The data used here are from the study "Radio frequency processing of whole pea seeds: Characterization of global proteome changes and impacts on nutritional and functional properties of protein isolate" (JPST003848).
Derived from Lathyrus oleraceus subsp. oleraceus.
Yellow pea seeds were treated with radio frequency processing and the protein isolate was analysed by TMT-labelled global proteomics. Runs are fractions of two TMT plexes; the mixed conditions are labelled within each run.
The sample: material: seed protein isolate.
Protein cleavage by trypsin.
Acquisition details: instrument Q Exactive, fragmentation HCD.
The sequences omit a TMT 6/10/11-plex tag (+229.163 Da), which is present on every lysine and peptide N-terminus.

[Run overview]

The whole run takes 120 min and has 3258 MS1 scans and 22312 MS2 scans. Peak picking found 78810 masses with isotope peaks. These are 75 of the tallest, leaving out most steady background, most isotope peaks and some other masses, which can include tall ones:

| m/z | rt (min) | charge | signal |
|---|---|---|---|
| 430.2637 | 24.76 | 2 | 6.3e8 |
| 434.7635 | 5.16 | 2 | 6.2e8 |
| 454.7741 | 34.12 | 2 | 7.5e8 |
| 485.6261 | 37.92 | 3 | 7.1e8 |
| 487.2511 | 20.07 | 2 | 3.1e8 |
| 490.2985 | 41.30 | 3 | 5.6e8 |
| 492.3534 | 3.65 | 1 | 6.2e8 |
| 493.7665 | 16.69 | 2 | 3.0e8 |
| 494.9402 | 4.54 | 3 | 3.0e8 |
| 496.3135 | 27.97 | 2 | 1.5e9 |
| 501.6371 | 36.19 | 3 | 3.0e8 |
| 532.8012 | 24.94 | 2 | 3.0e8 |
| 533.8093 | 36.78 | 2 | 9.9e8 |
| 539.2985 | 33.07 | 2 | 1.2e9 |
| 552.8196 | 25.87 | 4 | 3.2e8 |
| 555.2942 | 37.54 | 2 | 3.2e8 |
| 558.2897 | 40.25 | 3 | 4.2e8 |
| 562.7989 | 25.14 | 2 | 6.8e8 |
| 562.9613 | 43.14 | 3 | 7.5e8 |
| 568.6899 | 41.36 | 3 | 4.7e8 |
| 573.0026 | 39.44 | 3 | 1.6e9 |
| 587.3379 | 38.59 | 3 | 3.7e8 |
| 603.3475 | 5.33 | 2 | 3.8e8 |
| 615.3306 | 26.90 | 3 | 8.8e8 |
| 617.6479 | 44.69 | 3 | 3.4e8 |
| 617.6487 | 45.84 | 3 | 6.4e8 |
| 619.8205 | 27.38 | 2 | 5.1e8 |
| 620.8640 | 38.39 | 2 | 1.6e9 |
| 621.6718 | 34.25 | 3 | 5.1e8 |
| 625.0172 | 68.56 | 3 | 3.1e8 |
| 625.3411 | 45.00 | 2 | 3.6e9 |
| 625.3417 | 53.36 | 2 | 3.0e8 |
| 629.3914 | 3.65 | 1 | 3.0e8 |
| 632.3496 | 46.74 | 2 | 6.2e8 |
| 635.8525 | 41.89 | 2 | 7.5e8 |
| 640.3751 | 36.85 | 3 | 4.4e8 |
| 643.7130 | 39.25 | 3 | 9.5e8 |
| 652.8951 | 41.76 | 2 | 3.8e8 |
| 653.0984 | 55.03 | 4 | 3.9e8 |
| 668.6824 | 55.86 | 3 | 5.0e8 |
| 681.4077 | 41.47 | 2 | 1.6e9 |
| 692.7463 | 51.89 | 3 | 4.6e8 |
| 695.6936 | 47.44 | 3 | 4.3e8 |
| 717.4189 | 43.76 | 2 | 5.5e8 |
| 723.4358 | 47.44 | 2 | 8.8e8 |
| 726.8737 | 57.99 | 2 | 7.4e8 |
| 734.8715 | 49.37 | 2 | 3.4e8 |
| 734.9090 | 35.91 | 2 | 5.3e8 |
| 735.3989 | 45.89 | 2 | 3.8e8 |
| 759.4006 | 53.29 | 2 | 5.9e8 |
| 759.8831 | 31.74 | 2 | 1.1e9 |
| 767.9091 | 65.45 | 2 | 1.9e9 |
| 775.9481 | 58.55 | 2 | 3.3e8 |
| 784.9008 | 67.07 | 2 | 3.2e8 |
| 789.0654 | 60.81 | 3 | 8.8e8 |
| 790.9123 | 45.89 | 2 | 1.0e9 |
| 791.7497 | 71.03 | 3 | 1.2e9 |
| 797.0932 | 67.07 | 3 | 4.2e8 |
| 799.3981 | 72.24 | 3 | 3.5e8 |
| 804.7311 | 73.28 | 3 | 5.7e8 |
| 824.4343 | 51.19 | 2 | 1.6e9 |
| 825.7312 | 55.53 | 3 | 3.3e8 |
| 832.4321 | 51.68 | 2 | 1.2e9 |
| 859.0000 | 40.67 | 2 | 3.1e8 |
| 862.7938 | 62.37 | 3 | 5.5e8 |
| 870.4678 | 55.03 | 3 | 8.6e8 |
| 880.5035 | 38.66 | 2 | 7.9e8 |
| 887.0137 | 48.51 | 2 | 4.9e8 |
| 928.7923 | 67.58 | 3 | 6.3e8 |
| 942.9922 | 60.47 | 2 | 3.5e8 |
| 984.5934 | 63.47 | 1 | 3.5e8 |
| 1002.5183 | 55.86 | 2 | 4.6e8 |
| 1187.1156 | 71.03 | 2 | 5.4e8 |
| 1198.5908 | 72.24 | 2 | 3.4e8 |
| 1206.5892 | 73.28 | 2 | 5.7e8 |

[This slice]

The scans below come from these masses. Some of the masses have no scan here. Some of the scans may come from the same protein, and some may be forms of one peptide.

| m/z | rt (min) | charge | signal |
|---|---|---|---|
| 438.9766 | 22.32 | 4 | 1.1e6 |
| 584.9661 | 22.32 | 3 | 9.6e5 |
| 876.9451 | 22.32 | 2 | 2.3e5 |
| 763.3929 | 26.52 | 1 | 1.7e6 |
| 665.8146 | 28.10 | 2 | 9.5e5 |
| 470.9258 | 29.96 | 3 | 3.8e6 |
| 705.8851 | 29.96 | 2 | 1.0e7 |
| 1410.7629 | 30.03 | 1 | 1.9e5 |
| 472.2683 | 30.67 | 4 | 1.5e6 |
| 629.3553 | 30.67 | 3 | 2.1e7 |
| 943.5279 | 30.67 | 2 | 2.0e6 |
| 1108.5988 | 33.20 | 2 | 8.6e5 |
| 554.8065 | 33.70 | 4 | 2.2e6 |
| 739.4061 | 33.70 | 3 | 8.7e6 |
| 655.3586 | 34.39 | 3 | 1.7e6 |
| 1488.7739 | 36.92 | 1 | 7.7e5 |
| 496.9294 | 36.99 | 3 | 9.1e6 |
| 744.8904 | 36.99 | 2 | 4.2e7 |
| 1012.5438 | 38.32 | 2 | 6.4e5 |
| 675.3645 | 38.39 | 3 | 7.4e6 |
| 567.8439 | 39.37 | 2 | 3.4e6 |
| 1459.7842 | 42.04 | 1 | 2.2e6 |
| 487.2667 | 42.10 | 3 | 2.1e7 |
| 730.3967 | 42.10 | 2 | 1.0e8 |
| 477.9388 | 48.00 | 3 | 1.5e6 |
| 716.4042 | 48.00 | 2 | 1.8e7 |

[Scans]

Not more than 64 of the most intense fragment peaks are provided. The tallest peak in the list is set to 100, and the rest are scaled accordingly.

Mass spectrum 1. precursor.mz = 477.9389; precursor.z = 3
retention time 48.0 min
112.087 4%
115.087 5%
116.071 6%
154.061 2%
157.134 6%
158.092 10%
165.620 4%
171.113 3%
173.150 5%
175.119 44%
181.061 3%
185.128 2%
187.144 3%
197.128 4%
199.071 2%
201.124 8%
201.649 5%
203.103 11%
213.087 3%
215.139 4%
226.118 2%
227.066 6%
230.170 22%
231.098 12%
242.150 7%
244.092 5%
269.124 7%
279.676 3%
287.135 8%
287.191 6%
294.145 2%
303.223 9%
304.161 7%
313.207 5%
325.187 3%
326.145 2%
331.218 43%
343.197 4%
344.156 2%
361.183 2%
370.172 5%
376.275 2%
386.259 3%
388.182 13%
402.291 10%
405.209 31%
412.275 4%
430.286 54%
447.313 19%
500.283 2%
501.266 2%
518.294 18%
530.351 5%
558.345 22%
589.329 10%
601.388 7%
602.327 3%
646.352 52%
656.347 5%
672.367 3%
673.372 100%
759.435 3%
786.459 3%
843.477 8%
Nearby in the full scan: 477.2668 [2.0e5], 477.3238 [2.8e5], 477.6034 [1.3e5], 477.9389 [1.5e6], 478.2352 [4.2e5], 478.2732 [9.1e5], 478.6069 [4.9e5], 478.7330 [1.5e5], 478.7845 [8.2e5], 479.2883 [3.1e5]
Putative peptide: TVQDLGAITER
P(correct): 0.99
Fragment ions: {"175.119": "y1", "304.161": "y2", "405.209": "y3", "518.294": "y4", "589.329": "y5", "646.352": "y6", "759.435": "y7", "331.218": "b1", "430.286": "b2", "558.345": "b3", "673.372": "b4", "786.459": "b5", "843.477": "b6", "158.092": "y1-17", "287.135": "y2-17", "388.182": "y3-17", "500.283": "y4-18", "501.266": "y4-17", "412.275": "b2-18", "656.347": "b4-17", "303.223": "a1", "402.291": "a2", "530.351": "a3", "157.134": "int AI-28", "171.113": "int LG", "185.128": "int AI", "187.144": "int IT-28", "197.128": "int IT-18", "203.103": "int TE-28", "213.087": "int TE-18", "215.139": "int IT", "231.098": "int TE", "242.150": "int LGA", "244.092": "int QD", "343.197": "int GAIT", "112.087": "imm R-17", "230.170": "whole tag"}

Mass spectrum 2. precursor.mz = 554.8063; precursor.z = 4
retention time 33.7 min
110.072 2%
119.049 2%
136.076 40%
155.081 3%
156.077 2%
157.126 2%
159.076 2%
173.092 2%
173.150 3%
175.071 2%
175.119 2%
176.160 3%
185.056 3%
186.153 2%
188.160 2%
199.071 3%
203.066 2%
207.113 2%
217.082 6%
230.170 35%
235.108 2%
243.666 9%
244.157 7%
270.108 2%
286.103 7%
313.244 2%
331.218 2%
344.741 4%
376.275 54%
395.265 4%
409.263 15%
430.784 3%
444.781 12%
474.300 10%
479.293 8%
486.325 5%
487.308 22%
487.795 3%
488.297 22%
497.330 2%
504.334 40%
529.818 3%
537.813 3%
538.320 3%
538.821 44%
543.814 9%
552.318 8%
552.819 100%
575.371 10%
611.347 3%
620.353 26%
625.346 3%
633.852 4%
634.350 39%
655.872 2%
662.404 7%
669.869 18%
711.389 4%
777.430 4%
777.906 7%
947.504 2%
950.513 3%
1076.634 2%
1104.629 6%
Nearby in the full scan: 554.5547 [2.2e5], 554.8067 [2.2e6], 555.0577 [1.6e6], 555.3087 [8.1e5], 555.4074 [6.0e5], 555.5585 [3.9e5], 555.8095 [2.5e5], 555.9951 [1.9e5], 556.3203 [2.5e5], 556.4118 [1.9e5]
Putative peptide: TKEASEYATDSAQK
P(correct): 0.99
Fragment ions: {"376.275": "y1", "504.334": "y2", "575.371": "y3", "662.404": "y4", "777.430": "y5", "331.218": "b1", "344.741": "b2^2", "409.263": "b3^2", "444.781": "b4^2", "488.297": "b5^2", "1104.629": "b6", "552.819": "b6^2", "634.350": "b7^2", "669.869": "b8^2", "777.906": "b10^2", "486.325": "y2-18", "487.308": "y2-17", "244.157": "y2-17^2", "479.293": "b5-18^2", "543.814": "b6-18^2", "625.346": "b7-18^2", "711.389": "b9-18^2", "1076.634": "a6", "155.081": "int AT-18", "159.076": "int AS", "173.092": "int AT", "175.071": "int DS-28", "185.056": "int DS-18", "199.071": "int SE-18", "203.066": "int DS", "207.113": "int YA-28", "217.082": "int SE", "235.108": "int YA", "136.076": "imm Y", "230.170": "whole tag"}

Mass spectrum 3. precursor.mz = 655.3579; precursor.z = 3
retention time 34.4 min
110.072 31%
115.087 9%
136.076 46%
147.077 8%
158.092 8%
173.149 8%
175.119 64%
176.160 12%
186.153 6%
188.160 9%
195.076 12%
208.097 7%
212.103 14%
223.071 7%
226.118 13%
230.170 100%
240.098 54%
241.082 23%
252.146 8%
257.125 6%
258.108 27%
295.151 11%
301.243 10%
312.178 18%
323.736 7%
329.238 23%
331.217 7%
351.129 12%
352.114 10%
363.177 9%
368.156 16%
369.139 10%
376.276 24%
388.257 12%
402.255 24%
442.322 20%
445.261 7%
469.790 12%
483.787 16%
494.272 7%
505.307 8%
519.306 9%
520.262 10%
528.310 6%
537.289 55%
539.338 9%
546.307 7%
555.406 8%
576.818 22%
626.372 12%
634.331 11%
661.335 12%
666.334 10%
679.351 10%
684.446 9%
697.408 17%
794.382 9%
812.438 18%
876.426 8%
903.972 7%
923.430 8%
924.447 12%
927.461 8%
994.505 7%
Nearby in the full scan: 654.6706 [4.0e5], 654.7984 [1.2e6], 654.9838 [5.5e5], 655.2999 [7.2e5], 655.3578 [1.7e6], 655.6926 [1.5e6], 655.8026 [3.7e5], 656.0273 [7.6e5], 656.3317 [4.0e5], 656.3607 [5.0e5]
Putative peptide: SKEYAN[+0.9840]DASYK
P(correct): 0.99
Fragment ions: {"376.276": "y1", "539.338": "y2", "626.372": "y3", "697.408": "y4", "812.438": "y5", "927.461": "y6", "402.255": "b3^2", "483.787": "b4^2", "519.306": "b5^2", "576.818": "b6^2", "634.331": "b7^2", "661.335": "b8-17^2", "136.076": "imm Y", "230.170": "whole tag"}

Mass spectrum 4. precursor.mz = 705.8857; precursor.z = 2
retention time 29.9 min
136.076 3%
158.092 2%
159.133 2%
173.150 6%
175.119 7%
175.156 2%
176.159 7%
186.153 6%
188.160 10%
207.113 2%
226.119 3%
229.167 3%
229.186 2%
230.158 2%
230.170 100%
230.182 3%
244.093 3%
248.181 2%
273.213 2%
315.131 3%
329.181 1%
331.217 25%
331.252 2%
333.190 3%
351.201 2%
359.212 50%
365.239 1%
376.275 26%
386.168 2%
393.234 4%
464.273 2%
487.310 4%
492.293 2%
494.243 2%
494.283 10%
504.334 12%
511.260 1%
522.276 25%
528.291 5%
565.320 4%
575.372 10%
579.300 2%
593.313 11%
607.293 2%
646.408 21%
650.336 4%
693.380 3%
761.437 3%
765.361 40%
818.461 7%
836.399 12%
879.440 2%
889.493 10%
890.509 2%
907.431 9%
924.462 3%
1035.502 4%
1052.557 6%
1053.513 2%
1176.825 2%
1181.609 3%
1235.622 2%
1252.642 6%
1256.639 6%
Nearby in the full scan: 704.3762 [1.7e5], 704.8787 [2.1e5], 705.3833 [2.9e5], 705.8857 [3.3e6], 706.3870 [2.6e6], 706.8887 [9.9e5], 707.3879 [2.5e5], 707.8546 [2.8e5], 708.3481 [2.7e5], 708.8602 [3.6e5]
Putative peptide: EYAGDAAQK
P(correct): 0.99
Fragment ions: {"376.275": "y1", "504.334": "y2", "575.372": "y3", "646.408": "y4", "761.437": "y5", "818.461": "y6", "889.493": "y7", "1052.557": "y8", "359.212": "b1", "522.276": "b2", "593.313": "b3", "650.336": "b4", "765.361": "b5", "836.399": "b6", "907.431": "b7", "1035.502": "b8", "487.310": "y2-17", "331.217": "a1", "494.283": "a2", "565.320": "a3", "879.440": "a7", "244.093": "int AGD", "315.131": "int AGDA", "386.168": "int DAAQ", "136.076": "imm Y", "230.170": "whole tag"}

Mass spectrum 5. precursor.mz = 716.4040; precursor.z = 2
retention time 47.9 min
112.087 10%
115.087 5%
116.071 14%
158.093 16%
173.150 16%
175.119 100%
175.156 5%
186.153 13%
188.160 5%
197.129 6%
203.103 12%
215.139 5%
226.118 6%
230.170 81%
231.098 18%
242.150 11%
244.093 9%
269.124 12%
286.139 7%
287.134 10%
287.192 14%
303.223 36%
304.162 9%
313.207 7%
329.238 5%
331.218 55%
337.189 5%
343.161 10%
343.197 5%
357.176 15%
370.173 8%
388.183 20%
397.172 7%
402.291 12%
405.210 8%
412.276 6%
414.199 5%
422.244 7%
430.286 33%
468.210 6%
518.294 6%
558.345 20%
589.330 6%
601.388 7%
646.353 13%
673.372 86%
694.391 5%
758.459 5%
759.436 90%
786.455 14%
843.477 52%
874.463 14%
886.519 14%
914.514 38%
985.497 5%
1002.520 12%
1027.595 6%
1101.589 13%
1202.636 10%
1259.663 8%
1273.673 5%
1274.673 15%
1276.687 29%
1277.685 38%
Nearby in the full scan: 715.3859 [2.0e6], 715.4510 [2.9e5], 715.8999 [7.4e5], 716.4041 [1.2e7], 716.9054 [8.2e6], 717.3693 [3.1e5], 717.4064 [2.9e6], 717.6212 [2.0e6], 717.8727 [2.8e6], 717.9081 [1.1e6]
The same neutral mass as scan 1, in a different charge state and at about the same time. The peaks in common include scan 1's b6, y1, y2, y3, y4, y5, y6 and y7.
Putative peptide: TVQDLGAITER
P(correct): 0.99
Fragment ions: {"175.119": "y1", "304.162": "y2", "405.210": "y3", "518.294": "y4", "589.330": "y5", "646.353": "y6", "759.436": "y7", "874.463": "y8", "1002.520": "y9", "1101.589": "y10", "331.218": "b1", "430.286": "b2", "558.345": "b3", "673.372": "b4", "786.455": "b5", "843.477": "b6", "914.514": "b7", "1027.595": "b8", "158.093": "y1-17", "287.134": "y2-17", "388.183": "y3-17", "985.497": "y9-17", "412.276": "b2-18", "303.223": "a1", "402.291": "a2", "758.459": "a5", "886.519": "a7", "197.129": "int IT-18", "203.103": "int TE-28", "215.139": "int IT", "231.098": "int TE", "242.150": "int LGA", "244.093": "int QD", "286.139": "int DLG", "343.161": "int VQD", "343.197": "int GAIT", "357.176": "int QDL", "414.199": "int QDLG", "112.087": "imm R-17", "230.170": "whole tag"}

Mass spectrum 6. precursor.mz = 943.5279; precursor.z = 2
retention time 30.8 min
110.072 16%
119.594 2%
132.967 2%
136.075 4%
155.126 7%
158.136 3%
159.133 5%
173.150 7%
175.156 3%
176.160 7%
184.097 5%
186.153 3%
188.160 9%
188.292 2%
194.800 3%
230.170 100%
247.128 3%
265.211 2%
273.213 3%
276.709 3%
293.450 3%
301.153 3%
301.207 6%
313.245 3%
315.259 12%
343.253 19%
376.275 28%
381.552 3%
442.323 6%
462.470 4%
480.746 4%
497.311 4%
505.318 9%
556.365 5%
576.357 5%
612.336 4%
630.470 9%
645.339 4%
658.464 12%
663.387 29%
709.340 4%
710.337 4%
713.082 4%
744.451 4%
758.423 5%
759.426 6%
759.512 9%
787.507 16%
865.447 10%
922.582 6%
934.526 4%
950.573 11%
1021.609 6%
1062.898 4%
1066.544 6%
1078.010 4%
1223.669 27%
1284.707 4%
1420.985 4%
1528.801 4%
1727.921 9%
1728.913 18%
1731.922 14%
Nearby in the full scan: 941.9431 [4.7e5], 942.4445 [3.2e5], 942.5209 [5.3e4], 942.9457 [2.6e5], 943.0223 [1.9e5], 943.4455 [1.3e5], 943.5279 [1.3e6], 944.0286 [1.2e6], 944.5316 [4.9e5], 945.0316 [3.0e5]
Putative peptide: AKEYASDSAEK
P(correct): 0.99
Fragment ions: {"376.275": "y1", "505.318": "y2", "576.357": "y3", "663.387": "y4", "865.447": "y6", "301.207": "b1", "658.464": "b2", "787.507": "b3", "950.573": "b4", "1021.609": "b5", "1223.669": "b7", "612.336": "b7^2", "273.213": "a1", "630.470": "a2", "759.512": "a3", "922.582": "a4", "934.526": "prec-18^2", "136.075": "imm Y", "230.170": "whole tag"}

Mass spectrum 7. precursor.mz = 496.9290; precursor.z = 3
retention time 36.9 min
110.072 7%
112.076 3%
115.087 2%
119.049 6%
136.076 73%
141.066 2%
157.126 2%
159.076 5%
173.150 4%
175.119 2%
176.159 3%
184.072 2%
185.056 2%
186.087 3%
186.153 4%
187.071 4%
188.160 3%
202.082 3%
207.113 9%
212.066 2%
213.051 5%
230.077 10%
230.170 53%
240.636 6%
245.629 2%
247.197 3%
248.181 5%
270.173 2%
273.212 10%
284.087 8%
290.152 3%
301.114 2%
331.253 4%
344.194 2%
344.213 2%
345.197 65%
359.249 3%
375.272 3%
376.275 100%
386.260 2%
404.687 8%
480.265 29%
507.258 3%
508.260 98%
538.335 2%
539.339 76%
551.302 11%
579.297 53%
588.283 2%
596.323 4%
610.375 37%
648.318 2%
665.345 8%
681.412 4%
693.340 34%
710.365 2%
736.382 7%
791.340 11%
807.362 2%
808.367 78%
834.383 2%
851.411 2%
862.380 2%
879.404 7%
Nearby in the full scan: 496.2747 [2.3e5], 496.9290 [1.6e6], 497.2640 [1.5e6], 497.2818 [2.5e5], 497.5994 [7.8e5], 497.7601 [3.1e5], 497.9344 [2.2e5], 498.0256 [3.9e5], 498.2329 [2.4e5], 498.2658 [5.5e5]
Putative peptide: DYANDAAYK
P(correct): 0.99
Fragment ions: {"376.275": "y1", "539.339": "y2", "270.173": "y2^2", "610.375": "y3", "681.412": "y4", "345.197": "b1", "508.260": "b2", "579.297": "b3", "693.340": "b4", "808.367": "b5", "879.404": "b6", "359.249": "y1-17", "791.340": "b5-17", "862.380": "b6-17", "480.265": "a2", "551.302": "a3", "665.345": "a4", "851.411": "a6", "159.076": "int DA-28", "186.087": "int AN", "187.071": "int DA", "202.082": "int ND-28", "230.077": "int ND", "301.114": "int AND", "136.076": "imm Y", "230.170": "whole tag"}

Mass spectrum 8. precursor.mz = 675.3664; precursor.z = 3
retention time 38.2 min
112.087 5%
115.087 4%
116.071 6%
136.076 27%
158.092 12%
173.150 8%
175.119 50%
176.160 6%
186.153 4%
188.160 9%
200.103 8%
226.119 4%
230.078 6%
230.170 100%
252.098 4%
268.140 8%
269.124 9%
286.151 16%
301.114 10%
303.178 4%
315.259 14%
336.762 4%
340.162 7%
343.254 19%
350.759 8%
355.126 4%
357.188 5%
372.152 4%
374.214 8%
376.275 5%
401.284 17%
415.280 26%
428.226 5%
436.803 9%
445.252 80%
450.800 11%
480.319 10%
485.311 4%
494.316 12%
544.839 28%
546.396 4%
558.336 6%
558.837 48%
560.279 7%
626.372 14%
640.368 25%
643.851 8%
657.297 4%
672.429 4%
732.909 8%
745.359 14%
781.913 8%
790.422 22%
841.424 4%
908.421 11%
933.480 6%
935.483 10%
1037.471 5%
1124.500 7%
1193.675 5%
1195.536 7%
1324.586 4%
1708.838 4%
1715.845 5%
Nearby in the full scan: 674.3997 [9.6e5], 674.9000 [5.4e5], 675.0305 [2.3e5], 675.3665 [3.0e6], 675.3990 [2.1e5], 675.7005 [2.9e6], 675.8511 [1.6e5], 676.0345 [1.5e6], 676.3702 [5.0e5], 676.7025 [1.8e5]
Putative peptide: IKEASEYANDAAQR
P(correct): 0.99
Fragment ions: {"175.119": "y1", "303.178": "y2", "374.214": "y3", "445.252": "y4", "560.279": "y5", "745.359": "y7", "908.421": "y8", "1037.471": "y9", "1124.500": "y10", "1195.536": "y11", "1324.586": "y12", "841.424": "y13^2", "343.254": "b1", "350.759": "b2^2", "415.280": "b3^2", "450.800": "b4^2", "494.316": "b5^2", "558.837": "b6^2", "640.368": "b7^2", "732.909": "b9^2", "790.422": "b10^2", "158.092": "y1-17", "286.151": "y2-17", "357.188": "y3-17", "428.226": "y4-17", "657.297": "y6-17", "485.311": "b5-18^2", "781.913": "b10-17^2", "315.259": "a1", "200.103": "int AQ", "230.078": "int ND", "301.114": "int AND", "372.152": "int ANDA", "112.087": "imm R-17", "136.076": "imm Y", "230.170": "whole tag"}

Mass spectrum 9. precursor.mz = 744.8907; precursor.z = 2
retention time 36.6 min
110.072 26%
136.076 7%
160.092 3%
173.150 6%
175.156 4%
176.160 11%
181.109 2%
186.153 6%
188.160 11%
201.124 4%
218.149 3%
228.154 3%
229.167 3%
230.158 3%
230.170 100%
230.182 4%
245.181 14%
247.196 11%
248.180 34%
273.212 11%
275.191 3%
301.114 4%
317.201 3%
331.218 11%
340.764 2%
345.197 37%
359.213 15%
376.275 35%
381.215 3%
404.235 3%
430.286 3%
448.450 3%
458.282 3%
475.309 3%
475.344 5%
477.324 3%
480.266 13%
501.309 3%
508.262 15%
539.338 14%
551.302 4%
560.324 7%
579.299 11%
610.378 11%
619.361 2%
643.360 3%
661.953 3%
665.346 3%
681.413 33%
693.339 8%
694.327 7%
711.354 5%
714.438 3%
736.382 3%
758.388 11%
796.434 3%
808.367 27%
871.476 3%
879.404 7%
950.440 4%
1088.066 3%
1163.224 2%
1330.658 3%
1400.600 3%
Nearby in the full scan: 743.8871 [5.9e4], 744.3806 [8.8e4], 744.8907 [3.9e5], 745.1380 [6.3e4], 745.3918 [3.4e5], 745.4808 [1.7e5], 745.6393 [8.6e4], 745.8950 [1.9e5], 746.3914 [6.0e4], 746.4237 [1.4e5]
Same neutral mass as scan 7, at another charge and at about the same time. The peaks in common include that scan's b3, b4, b5, b6, y1, y2, y3 and y4.
Putative peptide: DYANDAAYK
P(correct): 0.99
Fragment ions: {"376.275": "y1", "539.338": "y2", "610.378": "y3", "681.413": "y4", "796.434": "y5", "345.197": "b1", "508.262": "b2", "579.299": "b3", "693.339": "b4", "808.367": "b5", "879.404": "b6", "950.440": "b7", "317.201": "a1", "480.266": "a2", "551.302": "a3", "665.346": "a4", "736.382": "prec-17^2", "301.114": "int AND", "136.076": "imm Y", "230.170": "whole tag"}

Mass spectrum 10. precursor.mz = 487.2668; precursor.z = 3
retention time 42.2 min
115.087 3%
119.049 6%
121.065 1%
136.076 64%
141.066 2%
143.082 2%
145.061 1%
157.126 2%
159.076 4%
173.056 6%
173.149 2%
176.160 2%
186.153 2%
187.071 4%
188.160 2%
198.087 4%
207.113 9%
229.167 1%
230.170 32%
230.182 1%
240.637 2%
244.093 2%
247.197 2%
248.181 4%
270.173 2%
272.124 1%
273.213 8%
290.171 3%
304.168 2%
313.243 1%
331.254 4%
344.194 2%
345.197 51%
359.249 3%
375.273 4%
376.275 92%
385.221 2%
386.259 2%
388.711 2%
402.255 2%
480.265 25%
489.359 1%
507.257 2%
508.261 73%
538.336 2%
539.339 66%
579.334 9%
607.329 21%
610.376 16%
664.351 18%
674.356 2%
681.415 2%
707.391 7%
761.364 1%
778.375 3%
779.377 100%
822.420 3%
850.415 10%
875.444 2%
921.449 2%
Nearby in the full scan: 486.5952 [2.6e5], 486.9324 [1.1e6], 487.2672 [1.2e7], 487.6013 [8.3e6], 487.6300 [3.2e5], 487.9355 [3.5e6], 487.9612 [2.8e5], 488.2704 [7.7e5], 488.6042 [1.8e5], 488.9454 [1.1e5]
Putative peptide: DYVGDAAYK
P(correct): 0.99
Fragment ions: {"376.275": "y1", "539.339": "y2", "270.173": "y2^2", "610.376": "y3", "681.415": "y4", "345.197": "b1", "508.261": "b2", "607.329": "b3", "664.351": "b4", "779.377": "b5", "850.415": "b6", "921.449": "b7", "359.249": "y1-17", "761.364": "b5-18", "480.265": "a2", "579.334": "a3", "822.420": "a6", "115.087": "int AA-28", "143.082": "int AA", "145.061": "int GD-28", "159.076": "int DA-28", "173.056": "int GD", "187.071": "int DA", "244.093": "int GDA", "272.124": "int VGD", "136.076": "imm Y", "230.170": "whole tag"}

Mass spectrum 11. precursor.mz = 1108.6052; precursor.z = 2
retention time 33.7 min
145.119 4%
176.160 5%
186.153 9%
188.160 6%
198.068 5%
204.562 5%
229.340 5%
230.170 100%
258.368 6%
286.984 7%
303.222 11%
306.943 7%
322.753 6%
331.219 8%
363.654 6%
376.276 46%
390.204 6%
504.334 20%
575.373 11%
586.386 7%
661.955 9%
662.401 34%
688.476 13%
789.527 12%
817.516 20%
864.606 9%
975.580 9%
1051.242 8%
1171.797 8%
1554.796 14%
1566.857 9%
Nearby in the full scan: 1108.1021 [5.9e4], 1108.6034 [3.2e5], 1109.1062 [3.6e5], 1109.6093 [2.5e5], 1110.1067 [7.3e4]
The same neutral mass as scan 2, in a different charge state and at about the same time. Shared peaks include that scan's b1, y1, y2, y3 and y4.
Putative peptide: TKEASEYATDSAQK
P(correct): 0.99
Fragment ions: {"376.276": "y1", "504.334": "y2", "575.373": "y3", "662.401": "y4", "331.219": "b1", "688.476": "b2", "817.516": "b3", "975.580": "b5", "1554.796": "b10", "303.222": "a1", "789.527": "a3", "230.170": "whole tag"}

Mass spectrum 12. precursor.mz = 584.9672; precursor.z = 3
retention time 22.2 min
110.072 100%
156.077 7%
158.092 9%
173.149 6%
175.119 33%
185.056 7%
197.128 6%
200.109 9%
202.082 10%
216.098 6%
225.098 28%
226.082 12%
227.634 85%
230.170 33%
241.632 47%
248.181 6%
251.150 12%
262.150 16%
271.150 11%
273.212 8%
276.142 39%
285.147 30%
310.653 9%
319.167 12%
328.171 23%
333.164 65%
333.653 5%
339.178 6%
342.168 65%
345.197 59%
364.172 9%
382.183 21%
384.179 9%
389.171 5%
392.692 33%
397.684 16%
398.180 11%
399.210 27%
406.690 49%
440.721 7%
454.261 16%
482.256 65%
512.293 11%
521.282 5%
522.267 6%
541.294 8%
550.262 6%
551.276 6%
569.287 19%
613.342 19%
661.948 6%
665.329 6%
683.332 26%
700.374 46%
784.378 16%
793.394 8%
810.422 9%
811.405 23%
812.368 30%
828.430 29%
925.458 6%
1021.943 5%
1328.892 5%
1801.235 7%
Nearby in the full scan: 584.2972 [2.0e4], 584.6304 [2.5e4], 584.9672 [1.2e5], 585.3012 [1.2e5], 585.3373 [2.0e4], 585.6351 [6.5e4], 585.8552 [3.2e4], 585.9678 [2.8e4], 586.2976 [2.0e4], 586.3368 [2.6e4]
Putative peptide: DHSNELQSTLHSR
P(correct): 0.99
Fragment ions: {"175.119": "y1", "262.150": "y2", "399.210": "y3", "200.109": "y3^2", "512.293": "y4", "613.342": "y5", "700.374": "y6", "828.430": "y7", "345.197": "b1", "482.256": "b2", "241.632": "b2^2", "569.287": "b3", "285.147": "b3^2", "683.332": "b4", "342.168": "b4^2", "812.368": "b5", "406.690": "b5^2", "925.458": "b6", "158.092": "y1-17", "382.183": "y3-17", "810.422": "y7-18", "811.405": "y7-17", "551.276": "b3-18", "276.142": "b3-18^2", "333.164": "b4-18^2", "333.653": "b4-17^2", "397.684": "b5-18^2", "398.180": "b5-17^2", "454.261": "a2", "541.294": "a3", "784.378": "a5", "202.082": "int SN", "216.098": "int QS", "225.098": "int HS", "251.150": "int LH", "110.072": "imm H", "230.170": "whole tag"}

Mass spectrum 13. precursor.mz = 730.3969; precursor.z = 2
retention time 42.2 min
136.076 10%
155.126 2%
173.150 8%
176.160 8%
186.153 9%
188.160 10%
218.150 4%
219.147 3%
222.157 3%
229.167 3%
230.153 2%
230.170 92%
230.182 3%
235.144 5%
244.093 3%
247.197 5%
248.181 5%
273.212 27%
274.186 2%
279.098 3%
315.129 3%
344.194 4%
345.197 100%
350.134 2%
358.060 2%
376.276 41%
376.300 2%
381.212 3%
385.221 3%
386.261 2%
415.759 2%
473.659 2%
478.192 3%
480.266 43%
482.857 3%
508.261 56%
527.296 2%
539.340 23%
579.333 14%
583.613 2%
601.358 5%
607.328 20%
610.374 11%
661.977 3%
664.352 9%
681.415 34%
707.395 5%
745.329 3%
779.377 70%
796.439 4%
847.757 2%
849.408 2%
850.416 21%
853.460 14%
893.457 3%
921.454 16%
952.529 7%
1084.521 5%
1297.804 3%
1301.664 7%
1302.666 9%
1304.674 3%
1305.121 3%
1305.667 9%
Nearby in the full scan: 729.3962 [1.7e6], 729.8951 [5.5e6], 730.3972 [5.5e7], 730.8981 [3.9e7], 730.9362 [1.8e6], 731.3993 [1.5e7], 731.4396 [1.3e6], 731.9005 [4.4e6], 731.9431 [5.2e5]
The same neutral mass as scan 10, at another charge and at about the same time. Shared peaks include scan 10's b4, b5, b6, b7, y1, y2, y3 and y4.
Putative peptide: DYVGDAAYK
P(correct): 0.99
Fragment ions: {"376.276": "y1", "539.340": "y2", "610.374": "y3", "681.415": "y4", "796.439": "y5", "853.460": "y6", "952.529": "y7", "345.197": "b1", "508.261": "b2", "607.328": "b3", "664.352": "b4", "779.377": "b5", "850.416": "b6", "921.454": "b7", "1084.521": "b8", "480.266": "a2", "579.333": "a3", "893.457": "a7", "244.093": "int GDA", "315.129": "int GDAA", "136.076": "imm Y", "230.170": "whole tag"}

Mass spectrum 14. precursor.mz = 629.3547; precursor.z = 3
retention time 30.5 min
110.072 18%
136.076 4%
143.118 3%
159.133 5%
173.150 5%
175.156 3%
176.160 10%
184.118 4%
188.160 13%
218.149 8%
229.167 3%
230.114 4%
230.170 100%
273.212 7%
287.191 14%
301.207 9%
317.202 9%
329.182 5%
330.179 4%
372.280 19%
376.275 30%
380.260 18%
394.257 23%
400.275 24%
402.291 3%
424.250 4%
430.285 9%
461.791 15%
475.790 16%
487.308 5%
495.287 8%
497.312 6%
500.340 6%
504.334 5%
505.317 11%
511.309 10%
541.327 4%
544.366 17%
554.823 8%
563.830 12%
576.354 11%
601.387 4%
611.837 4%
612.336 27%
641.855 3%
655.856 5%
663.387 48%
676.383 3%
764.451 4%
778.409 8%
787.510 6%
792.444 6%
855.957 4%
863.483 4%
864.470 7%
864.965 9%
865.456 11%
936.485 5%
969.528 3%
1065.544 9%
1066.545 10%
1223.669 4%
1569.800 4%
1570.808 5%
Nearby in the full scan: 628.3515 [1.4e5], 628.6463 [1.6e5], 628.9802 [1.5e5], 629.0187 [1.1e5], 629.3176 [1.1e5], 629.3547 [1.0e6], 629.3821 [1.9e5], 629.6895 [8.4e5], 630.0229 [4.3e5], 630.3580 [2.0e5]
Same neutral mass as scan 6, in a different charge state and at about the same time. Shared peaks include that scan's b3, b7, b7^2, y1, y2, y3, y4 and y6.
Putative peptide: AKEYASDSAEK
P(correct): 0.99
Fragment ions: {"376.275": "y1", "505.317": "y2", "576.354": "y3", "663.387": "y4", "778.409": "y5", "865.456": "y6", "936.485": "y7", "301.207": "b1", "787.510": "b3", "394.257": "b3^2", "475.790": "b4^2", "511.309": "b5^2", "554.823": "b6^2", "1223.669": "b7", "612.336": "b7^2", "655.856": "b8^2", "487.308": "y2-18", "273.212": "a1", "136.076": "imm Y", "230.170": "whole tag"}

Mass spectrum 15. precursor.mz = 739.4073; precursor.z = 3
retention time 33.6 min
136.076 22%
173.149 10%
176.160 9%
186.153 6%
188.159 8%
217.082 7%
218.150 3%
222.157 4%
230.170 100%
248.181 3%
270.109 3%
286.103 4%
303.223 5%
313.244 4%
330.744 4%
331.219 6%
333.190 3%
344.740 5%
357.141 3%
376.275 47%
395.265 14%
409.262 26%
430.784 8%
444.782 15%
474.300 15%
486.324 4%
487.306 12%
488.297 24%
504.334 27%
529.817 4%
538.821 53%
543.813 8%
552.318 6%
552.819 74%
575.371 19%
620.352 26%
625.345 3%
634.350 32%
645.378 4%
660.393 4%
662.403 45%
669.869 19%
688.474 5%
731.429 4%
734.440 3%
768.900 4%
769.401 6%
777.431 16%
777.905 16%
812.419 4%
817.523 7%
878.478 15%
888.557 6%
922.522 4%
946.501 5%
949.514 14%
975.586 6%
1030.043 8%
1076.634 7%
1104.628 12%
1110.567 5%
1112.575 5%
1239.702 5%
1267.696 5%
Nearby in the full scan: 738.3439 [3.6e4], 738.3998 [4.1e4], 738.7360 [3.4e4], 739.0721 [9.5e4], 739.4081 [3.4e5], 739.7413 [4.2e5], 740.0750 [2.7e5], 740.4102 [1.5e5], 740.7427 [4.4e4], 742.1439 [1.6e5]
Same neutral mass as scan 2, in a different charge state and at about the same time. Recurring here: that scan's b7^2, b8^2, b10^2, y1, y2, y3, y4 and y5.
Putative peptide: TKEASEYATDSAQK
P(correct): 0.99
Fragment ions: {"376.275": "y1", "504.334": "y2", "575.371": "y3", "662.403": "y4", "777.431": "y5", "878.478": "y6", "949.514": "y7", "1112.575": "y8", "331.219": "b1", "688.474": "b2", "344.740": "b2^2", "817.523": "b3", "409.262": "b3^2", "888.557": "b4", "444.782": "b4^2", "975.586": "b5", "488.297": "b5^2", "1104.628": "b6", "552.819": "b6^2", "1267.696": "b7", "634.350": "b7^2", "669.869": "b8^2", "777.905": "b10^2", "486.324": "y2-18", "487.306": "y2-17", "645.378": "y4-17", "543.813": "b6-18^2", "625.345": "b7-18^2", "768.900": "b10-18^2", "812.419": "b11-18^2", "303.223": "a1", "1076.634": "a6", "1239.702": "a7", "217.082": "int SE", "136.076": "imm Y", "230.170": "whole tag", "769.401": "b10-18^2+i"}

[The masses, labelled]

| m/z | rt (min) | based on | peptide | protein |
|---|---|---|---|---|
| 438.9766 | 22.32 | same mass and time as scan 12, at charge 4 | DHSNELQSTLHSR | CBS domain-containing protein (A0A9D4X4N2) |
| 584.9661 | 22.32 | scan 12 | DHSNELQSTLHSR | CBS domain-containing protein (A0A9D4X4N2) |
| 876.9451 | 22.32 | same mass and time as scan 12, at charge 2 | DHSNELQSTLHSR | CBS domain-containing protein (A0A9D4X4N2) |
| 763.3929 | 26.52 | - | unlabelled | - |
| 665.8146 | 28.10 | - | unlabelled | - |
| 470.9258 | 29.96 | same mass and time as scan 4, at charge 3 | EYAGDAAQK | Uncharacterized protein (A0A9D5AKI1) |
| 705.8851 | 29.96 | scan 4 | EYAGDAAQK | Uncharacterized protein (A0A9D5AKI1) |
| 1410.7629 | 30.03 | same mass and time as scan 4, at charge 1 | EYAGDAAQK | Uncharacterized protein (A0A9D5AKI1) |
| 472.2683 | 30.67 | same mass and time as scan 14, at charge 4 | AKEYASDSAEK | Uncharacterized protein (A0A9D5AKI1) |
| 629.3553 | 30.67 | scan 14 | AKEYASDSAEK | Uncharacterized protein (A0A9D5AKI1) |
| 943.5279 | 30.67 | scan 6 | AKEYASDSAEK | Uncharacterized protein (A0A9D5AKI1) |
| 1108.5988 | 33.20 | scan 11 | TKEASEYATDSAQK | Uncharacterized protein (A0A9D5AKI1) |
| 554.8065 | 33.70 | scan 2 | TKEASEYATDSAQK | Uncharacterized protein (A0A9D5AKI1) |
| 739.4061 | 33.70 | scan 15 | TKEASEYATDSAQK | Uncharacterized protein (A0A9D5AKI1) |
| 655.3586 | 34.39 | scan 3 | SKEYAN[+0.9840]DASYK | Uncharacterized protein (A0A9D5AKI1) |
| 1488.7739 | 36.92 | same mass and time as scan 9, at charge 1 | DYANDAAYK | Uncharacterized protein (A0A9D5AKI1) |
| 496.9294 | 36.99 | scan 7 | DYANDAAYK | Uncharacterized protein (A0A9D5AKI1) |
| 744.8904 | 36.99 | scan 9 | DYANDAAYK | Uncharacterized protein (A0A9D5AKI1) |
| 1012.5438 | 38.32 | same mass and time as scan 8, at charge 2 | IKEASEYANDAAQR | Uncharacterized protein (A0A9D5AKI1) |
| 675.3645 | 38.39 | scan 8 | IKEASEYANDAAQR | Uncharacterized protein (A0A9D5AKI1) |
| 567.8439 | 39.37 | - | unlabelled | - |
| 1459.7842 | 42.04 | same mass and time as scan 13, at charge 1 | DYVGDAAYK | Uncharacterized protein (A0A9D5AKI1) |
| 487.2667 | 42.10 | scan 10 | DYVGDAAYK | Uncharacterized protein (A0A9D5AKI1) |
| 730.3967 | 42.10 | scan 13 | DYVGDAAYK | Uncharacterized protein (A0A9D5AKI1) |
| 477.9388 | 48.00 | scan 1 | TVQDLGAITER | CBS domain-containing protein (A0A9D4X4N2) |
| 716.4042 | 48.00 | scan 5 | TVQDLGAITER | CBS domain-containing protein (A0A9D4X4N2) |

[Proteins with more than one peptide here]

- Scans 1, 5 and 12: 2 peptides of CBS domain-containing protein (KIW84_058323, A0A9D4X4N2). These scans cover residues 205-228 of its 387 residues.
- Scans 2, 3, 4, 6, 7, 8, 9, 10, 11, 13, 14 and 15: 7 peptides of Uncharacterized protein (KIW84_040763, A0A9D5AKI1). These scans cover residues 301-311, 332-340, 350-358, 372-391 and 400-427 of its 460 residues.